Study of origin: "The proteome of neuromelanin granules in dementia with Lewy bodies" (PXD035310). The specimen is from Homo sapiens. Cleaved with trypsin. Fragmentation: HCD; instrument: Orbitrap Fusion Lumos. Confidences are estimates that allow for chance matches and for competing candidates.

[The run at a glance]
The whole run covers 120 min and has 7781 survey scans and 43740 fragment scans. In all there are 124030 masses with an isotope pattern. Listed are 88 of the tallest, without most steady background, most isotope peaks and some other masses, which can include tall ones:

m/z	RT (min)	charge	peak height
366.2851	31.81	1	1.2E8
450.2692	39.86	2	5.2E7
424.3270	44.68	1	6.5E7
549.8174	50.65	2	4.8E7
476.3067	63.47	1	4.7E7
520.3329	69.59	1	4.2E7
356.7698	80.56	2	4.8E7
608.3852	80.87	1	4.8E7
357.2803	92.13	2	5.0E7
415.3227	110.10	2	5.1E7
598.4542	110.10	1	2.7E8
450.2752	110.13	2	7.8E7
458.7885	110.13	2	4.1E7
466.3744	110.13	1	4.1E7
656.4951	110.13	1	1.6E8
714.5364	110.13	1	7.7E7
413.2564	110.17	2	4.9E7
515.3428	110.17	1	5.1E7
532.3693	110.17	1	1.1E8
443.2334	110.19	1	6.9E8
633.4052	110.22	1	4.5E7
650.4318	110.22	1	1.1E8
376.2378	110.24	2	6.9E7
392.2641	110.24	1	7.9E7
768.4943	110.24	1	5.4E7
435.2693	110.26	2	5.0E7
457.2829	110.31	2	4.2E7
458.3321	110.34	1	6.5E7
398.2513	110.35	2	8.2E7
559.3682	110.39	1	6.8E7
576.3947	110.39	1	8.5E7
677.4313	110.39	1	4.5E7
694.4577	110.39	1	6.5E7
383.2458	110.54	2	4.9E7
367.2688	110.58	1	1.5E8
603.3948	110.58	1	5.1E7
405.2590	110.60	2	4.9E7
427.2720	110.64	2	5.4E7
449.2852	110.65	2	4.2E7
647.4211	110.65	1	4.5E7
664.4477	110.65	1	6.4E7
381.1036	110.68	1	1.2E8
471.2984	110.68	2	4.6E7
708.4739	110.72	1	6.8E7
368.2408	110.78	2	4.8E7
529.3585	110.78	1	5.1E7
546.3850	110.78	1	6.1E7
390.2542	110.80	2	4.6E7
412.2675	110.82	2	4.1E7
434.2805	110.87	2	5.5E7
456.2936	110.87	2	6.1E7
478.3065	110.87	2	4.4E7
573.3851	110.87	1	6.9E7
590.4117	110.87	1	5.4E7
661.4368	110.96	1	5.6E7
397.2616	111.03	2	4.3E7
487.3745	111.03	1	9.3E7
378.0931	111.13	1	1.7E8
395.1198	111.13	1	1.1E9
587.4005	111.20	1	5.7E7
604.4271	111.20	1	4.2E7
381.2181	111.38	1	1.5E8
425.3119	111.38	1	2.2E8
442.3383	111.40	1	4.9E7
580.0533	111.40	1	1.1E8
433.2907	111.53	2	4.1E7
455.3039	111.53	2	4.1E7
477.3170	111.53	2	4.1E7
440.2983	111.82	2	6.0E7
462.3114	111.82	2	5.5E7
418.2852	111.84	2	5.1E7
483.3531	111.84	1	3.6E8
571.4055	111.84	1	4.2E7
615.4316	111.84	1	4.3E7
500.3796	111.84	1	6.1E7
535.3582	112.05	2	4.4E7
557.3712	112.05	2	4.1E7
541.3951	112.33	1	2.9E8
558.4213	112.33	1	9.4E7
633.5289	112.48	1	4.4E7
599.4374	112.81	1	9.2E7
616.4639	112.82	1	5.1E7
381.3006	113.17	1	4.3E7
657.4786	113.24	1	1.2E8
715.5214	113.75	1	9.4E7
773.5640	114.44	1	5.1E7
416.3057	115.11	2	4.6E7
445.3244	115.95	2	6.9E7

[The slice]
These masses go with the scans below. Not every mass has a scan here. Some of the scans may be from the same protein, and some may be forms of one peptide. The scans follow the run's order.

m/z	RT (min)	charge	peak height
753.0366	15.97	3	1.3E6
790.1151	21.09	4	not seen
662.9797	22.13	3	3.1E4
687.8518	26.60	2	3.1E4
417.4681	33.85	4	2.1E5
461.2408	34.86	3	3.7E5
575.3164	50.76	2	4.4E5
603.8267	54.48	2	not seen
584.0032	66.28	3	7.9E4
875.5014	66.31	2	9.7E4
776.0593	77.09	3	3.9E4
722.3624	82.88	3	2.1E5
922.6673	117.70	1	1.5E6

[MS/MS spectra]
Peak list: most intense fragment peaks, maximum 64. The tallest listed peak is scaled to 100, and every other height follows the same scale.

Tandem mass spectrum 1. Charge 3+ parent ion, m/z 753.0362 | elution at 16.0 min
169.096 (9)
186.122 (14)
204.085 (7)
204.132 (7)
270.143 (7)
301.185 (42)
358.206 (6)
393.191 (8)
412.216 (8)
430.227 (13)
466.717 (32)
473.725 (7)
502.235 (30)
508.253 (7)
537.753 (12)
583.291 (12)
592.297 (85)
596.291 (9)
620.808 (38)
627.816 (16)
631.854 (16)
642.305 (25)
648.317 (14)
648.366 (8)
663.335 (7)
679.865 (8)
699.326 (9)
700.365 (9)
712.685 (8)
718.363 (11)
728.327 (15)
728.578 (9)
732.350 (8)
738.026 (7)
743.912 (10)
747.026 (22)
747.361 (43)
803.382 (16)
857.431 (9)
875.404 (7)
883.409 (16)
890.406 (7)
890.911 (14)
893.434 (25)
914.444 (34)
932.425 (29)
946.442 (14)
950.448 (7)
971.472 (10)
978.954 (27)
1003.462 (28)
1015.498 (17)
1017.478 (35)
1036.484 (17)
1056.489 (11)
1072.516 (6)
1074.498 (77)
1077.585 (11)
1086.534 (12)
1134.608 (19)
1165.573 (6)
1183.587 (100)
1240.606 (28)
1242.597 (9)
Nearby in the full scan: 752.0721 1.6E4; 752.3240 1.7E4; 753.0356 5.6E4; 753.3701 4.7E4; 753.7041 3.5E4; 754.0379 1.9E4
Best hit: K[Carbamidomethyl]GEGTTTAEAAPATGSKPDEPGK (tentative) or [Carbamidomethyl]-KGEGTTTAEAAPATGSKPDEPGK (speculative)
These differ only in where the modification sits.
Identified fragments under the best match: 169.10 [internal AP]; 186.12 [y2-H2O]; 204.13 [y2]; 270.14 [internal PAT]; 301.19 [y3]; 393.19 [b8-H2O++]; 412.22 [y4-H2O]; 430.23 [y4]; 466.72 [b9++]; 502.24 [b10++]; 508.25 [y10++]; 537.75 [b11++]; 583.29 [y12-H2O++]; 592.30 [y12++]; 627.82 [y13++]; 642.31 [y6]; 663.34 [y14++]; 732.35 [b7]; 747.03 [parent-H2O+++]; 747.36 [parent-NH3+++]; 803.38 [b8]; 857.43 [y8]; 914.44 [y9]; 932.43 [b9]; 978.95 [b20++]; 1003.46 [b10]; 1015.50 [y10]; 1036.48 [y22++]; 1056.49 [b11-H2O]; 1074.50 [b11]; 1086.53 [y11]; 1165.57 [y12-H2O]; 1183.59 [y12]; 1242.60 [b13]

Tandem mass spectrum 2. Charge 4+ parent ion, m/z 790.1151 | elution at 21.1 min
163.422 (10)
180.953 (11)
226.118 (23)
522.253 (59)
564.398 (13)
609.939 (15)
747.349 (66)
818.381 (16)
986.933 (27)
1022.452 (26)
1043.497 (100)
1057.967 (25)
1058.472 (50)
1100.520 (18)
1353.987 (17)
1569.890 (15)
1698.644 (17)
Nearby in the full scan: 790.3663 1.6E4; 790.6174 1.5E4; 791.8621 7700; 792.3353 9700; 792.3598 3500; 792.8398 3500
Best hit: no confident match

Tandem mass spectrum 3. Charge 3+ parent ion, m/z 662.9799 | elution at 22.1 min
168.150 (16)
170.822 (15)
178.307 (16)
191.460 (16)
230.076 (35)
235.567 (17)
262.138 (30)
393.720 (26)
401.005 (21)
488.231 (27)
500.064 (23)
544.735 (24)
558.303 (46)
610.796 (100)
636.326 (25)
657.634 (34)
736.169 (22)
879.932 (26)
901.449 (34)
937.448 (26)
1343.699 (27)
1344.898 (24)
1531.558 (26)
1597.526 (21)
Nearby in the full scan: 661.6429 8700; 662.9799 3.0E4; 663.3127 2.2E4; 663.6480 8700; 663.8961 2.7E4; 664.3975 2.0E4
Best hit: NDDDQKIEQDGIKPEDK (good)
Identified fragments: 230.08 [b2]; 262.14 [y2]; 393.72 [y7++]; 488.23 [y4]; 636.33 [y11++]; 901.45 [y8]

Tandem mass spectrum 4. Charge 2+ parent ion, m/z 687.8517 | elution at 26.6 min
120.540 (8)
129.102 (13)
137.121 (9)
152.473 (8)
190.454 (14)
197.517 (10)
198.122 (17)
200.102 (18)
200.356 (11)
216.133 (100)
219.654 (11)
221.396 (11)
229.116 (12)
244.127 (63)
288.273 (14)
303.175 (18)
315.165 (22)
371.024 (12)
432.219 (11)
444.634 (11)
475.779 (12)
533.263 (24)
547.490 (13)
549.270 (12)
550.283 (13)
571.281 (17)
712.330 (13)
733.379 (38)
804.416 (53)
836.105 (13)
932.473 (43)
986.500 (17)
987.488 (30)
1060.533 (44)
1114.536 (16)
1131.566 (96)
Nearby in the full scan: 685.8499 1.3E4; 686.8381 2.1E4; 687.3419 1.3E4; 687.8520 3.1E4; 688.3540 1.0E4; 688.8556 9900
Best hit: [Carbamidomethyl]-SVAQQASLTEQR (tentative)
Identified fragments: 200.10 [internal AQ]; 216.13 [a2]; 244.13 [b2]; 303.18 [y2]; 315.17 [b3]; 432.22 [y3]; 533.26 [y4]; 571.28 [b5]; 733.38 [y6]; 804.42 [y7]; 932.47 [y8]; 1060.53 [y9]; 1114.54 [y10-NH3]; 1131.57 [y10]

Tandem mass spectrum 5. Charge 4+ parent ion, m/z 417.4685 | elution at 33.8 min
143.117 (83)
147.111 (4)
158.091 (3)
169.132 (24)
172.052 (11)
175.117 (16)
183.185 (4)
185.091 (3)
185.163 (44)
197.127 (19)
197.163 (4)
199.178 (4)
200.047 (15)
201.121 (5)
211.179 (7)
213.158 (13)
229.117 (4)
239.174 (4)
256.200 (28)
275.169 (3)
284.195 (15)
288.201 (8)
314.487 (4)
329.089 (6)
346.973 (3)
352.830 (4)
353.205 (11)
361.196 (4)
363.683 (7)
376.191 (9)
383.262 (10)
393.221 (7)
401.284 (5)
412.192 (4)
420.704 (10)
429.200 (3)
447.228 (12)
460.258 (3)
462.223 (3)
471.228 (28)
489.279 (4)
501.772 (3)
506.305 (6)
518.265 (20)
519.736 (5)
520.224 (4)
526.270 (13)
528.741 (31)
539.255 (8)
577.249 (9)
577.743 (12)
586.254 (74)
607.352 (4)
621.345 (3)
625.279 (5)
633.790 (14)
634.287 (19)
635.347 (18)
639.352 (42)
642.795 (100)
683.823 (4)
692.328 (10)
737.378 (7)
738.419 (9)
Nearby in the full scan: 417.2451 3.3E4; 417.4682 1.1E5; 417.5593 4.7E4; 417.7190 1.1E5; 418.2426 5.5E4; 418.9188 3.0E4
Best hit: [Carbamidomethyl]-ILVLDDTNHERER (fair)
Identified fragments: 143.12 [a1]; 158.09 [y1-NH3]; 175.12 [y1]; 185.16 [internal LV-CO]; 201.12 [internal LD-CO]; 213.16 [internal LV]; 229.12 [internal LD]; 256.20 [a2]; 284.20 [b2]; 314.49 [y7+++]; 352.83 [y8+++]; 363.68 [y5++]; 383.26 [b3]; 412.19 [y6-NH3++]; 420.70 [y6++]; 460.26 [y3]; 462.22 [y7-H2O++]; 471.23 [y7++]; 519.74 [y8-H2O++]; 520.22 [y8-NH3++]; 528.74 [y8++]; 577.25 [y9-H2O++]; 577.74 [y9-NH3++]; 586.25 [y9++]; 633.79 [y10-H2O++]; 634.29 [y10-NH3++]; 642.80 [y10++]; 692.33 [y11++]

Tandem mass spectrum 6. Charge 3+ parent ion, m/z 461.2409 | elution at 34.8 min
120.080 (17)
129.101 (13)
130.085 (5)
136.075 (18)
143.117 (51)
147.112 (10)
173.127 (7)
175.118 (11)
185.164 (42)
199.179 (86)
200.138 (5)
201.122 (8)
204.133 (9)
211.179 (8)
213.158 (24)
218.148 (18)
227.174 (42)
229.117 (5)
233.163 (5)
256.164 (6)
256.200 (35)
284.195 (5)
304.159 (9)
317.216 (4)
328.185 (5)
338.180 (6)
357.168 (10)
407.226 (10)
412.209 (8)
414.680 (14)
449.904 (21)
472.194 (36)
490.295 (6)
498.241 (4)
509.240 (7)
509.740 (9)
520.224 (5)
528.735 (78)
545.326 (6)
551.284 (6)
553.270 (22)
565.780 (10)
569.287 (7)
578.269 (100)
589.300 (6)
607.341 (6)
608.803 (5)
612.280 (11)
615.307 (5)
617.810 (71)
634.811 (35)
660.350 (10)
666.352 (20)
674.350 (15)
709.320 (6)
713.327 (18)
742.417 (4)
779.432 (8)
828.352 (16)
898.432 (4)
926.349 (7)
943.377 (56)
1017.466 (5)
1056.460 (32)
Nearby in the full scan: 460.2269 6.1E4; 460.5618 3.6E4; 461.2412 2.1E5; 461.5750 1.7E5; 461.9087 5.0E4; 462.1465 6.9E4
Best hit: ILVLDDTNH[Carbamidomethyl]ER (good)
Identified fragments: 175.12 [y1]; 185.16 [internal LV-CO]; 199.18 [a2]; 201.12 [internal LD-CO]; 213.16 [internal LV]; 227.17 [b2]; 229.12 [internal LD]; 304.16 [y2]; 328.19 [internal VLD]; 357.17 [y5++]; 414.68 [y6++]; 472.19 [y7++]; 498.24 [y3]; 520.22 [y8-NH3++]; 528.74 [y8++]; 578.27 [y9++]; 612.28 [y4]; 634.81 [y10++]; 713.33 [y5]; 828.35 [y6]; 926.35 [y7-NH3]; 943.38 [y7]; 1056.46 [y8]

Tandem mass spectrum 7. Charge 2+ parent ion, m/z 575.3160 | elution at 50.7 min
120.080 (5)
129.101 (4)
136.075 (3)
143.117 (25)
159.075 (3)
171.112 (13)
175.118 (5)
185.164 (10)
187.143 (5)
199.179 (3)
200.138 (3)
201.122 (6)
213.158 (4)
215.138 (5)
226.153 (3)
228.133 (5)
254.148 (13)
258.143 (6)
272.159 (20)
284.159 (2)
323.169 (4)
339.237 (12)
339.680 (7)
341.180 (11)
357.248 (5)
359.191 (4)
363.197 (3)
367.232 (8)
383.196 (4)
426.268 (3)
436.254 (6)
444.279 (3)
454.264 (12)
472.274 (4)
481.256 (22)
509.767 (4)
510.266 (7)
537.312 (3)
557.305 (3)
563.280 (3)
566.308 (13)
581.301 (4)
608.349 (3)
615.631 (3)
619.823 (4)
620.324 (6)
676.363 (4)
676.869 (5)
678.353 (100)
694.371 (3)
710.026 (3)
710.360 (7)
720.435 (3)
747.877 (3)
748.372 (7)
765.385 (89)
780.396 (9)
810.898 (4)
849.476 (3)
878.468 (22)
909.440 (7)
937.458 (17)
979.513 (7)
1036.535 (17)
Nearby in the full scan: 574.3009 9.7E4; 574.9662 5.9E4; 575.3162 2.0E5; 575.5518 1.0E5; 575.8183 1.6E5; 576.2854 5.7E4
Best hit: LGTLSPAFSTR (firm)
Identified fragments: 120.08 [imm(F)]; 143.12 [a2]; 159.08 [internal GT]; 171.11 [b2]; 175.12 [y1]; 187.14 [internal TL-CO]; 201.12 [internal LS]; 215.14 [internal TL]; 254.15 [b3-H2O]; 272.16 [b3]; 339.68 [y6++]; 359.19 [internal GTLS]; 363.20 [y3]; 367.23 [b4-H2O]; 383.20 [y7++]; 444.28 [a5]; 454.26 [b5-H2O]; 472.27 [b5]; 481.26 [y9-H2O++]; 509.77 [y10-H2O++]; 510.27 [y4]; 566.31 [parent-H2O++]; 581.30 [y5]; 678.35 [y6]; 765.39 [y7]; 878.47 [y8]; 979.51 [y9]; 1036.54 [y10]

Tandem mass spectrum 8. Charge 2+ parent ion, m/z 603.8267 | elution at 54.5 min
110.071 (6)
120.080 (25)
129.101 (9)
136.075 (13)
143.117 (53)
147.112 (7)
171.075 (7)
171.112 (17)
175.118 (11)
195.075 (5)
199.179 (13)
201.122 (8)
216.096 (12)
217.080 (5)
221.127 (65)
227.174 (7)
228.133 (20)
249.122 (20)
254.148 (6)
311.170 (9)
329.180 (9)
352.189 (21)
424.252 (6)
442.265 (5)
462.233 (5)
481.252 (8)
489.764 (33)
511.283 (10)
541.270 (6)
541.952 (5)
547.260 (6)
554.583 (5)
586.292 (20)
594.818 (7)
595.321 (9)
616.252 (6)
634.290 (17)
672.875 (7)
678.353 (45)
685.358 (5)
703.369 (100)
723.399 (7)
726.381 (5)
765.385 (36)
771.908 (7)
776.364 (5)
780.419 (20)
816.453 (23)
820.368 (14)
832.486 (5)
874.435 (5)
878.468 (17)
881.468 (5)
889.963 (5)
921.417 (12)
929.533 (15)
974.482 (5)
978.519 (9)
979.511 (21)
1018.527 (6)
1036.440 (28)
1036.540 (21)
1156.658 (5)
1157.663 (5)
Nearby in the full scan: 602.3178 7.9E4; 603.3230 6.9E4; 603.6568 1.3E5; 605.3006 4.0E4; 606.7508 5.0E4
Compared with scan 7, this peptide measures about 57.02 Da heavier. The peaks in common include that scan's y1, y6, y7, y8, y9 and y10. Shifted by that mass: that scan's b2 to 228.13, b3 to 329.18.
Best hit: [Carbamidomethyl]-LGTLSPAFSTR (fair)
Identified fragments: 120.08 [imm(F)]; 143.12 [a1]; 171.11 [b1]; 175.12 [y1]; 228.13 [b2]; 311.17 [b3-H2O]; 329.18 [b3]; 424.25 [b4-H2O]; 442.27 [b4]; 481.25 [y9-H2O++]; 511.28 [b5-H2O]; 594.82 [parent-H2O++]; 595.32 [parent-H2O++ iso1]; 678.35 [y6]; 765.39 [y7]; 878.47 [y8]; 979.51 [y9]; 1018.53 [y10-H2O]; 1036.54 [y10]

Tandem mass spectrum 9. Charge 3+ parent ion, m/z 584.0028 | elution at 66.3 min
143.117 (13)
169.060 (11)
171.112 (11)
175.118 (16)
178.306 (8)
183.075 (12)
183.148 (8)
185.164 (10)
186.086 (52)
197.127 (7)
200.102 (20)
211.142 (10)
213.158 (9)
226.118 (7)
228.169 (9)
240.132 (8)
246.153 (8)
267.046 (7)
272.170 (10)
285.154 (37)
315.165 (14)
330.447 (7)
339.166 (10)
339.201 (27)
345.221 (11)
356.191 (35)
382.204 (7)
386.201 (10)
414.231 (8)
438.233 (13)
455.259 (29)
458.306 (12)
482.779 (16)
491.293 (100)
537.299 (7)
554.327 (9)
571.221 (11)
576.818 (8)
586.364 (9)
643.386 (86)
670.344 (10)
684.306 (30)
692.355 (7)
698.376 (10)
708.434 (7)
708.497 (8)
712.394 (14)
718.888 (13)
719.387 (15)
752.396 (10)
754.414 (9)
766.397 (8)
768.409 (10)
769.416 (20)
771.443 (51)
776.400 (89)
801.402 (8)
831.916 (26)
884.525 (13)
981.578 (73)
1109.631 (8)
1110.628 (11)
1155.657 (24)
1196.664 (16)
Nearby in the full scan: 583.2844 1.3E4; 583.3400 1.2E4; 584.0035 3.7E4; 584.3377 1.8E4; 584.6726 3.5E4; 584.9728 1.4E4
Best hit: ANVAVVSGAPLQGQLVAR (firm)
Identified fragments: 143.12 [internal VA-CO]; 169.06 [b2-NH3]; 171.11 [internal VA]; 175.12 [y1]; 183.15 [internal PL-CO]; 185.16 [internal LV-CO]; 186.09 [b2]; 211.14 [internal PL]; 213.16 [internal LV]; 226.12 [internal GAP]; 246.15 [y2]; 285.15 [b3]; 315.17 [internal VSGA]; 339.17 [b4-NH3]; 339.20 [internal PLQ]; 345.22 [y3]; 356.19 [b4]; 438.23 [b5-NH3]; 455.26 [b5]; 458.31 [y4]; 482.78 [y9-NH3++]; 491.29 [y9++]; 537.30 [b6-NH3]; 554.33 [b6]; 586.36 [y5]; 643.39 [y6]; 698.38 [b8]; 752.40 [b9-NH3]; 754.41 [y7-NH3]; 769.42 [b9]; 771.44 [y7]; 884.53 [y8]; 981.58 [y9]; 1109.63 [y11]; 1110.63 [y11 iso1]; 1196.66 [y12]

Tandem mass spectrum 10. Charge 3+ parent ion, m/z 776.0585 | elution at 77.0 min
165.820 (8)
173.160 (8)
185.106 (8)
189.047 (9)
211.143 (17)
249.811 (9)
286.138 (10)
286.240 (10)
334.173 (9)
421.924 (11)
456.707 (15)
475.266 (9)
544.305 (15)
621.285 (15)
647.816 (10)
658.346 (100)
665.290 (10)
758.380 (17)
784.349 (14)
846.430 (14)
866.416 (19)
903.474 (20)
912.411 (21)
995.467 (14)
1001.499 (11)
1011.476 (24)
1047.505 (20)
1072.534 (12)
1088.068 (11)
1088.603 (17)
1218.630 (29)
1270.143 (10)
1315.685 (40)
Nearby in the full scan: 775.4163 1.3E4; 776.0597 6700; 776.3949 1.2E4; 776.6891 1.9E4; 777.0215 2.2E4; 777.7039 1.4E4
Best hit: [Carbamidomethyl]-LYTEGYQVPPGATYTAIEAPK (speculative)
Identified fragments: 334.17 [b2]; 621.29 [b5]; 658.35 [y13++]; 784.35 [b6]; 912.41 [b7]; 1011.48 [b8]; 1218.63 [y12]; 1315.69 [y13]

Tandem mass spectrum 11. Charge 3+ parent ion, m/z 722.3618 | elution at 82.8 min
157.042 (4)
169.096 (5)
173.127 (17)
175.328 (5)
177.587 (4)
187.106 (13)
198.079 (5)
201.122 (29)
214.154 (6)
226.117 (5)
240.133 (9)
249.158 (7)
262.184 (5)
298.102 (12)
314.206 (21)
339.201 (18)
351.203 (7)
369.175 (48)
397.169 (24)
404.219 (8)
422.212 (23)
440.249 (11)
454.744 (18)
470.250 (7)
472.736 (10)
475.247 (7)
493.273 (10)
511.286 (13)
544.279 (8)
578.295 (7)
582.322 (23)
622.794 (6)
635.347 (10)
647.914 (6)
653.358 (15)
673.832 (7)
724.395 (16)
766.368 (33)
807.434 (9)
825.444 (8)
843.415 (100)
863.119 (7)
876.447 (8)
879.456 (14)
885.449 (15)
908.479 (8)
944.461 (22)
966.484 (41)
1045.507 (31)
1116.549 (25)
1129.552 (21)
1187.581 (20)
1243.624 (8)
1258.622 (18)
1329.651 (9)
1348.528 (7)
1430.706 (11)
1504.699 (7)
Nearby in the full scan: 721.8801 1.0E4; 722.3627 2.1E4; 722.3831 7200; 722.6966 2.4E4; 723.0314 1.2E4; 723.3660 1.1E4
Best hit: [Gln->pyro-Glu]-QADVPAAVTAAAATTPAAEDAAAK (good)
Identified fragments: 169.10 [internal PA]; 201.12 [y2-NH3]; 240.13 [internal PAA]; 298.10 [b3]; 339.20 [internal VPAA]; 369.18 [a4]; 397.17 [b4]; 422.21 [y9++]; 440.25 [internal PAAVT]; 472.74 [y10++]; 475.25 [y5]; 511.29 [internal PAAVTA]; 843.42 [y9]; 876.45 [y20-NH3++]; 944.46 [y10]; 1045.51 [y11]; 1116.55 [y12]; 1187.58 [y13]; 1258.62 [y14]; 1329.65 [y15]; 1430.71 [y16]

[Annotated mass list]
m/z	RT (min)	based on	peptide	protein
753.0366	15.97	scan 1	K[Carbamidomethyl]GEGTTTAEAAPATGSKPDEPGK (only a guess)	GAP43, if the peptide is right
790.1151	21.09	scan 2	not assigned	-
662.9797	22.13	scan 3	NDDDQKIEQDGIKPEDK	GAP43
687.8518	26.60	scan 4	[Carbamidomethyl]-SVAQQASLTEQR (uncertain)	RAP1GDS1, if the peptide is right
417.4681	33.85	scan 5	[Carbamidomethyl]-ILVLDDTNHERER (uncertain)	CNP, if the peptide is right
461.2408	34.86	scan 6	ILVLDDTNH[Carbamidomethyl]ER	CNP
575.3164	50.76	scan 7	LGTLSPAFSTR	SND1
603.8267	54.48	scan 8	[Carbamidomethyl]-LGTLSPAFSTR (uncertain)	SND1, if the peptide is right
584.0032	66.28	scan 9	ANVAVVSGAPLQGQLVAR	SDCBP
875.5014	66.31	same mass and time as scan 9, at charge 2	ANVAVVSGAPLQGQLVAR	SDCBP
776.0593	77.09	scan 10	[Carbamidomethyl]-LYTEGYQVPPGATYTAIEAPK (only a guess)	NDUFS2, if the peptide is right
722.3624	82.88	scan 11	[Gln->pyro-Glu]-QADVPAAVTAAAATTPAAEDAAAK	GAP43
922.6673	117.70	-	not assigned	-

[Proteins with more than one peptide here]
- Scans 3 and 11: 2 peptides of Neuromodulin (GAP43, P17677). These scans cover residues 14-30 and 167-190 of its 238 residues. Scan 1 may belong here too.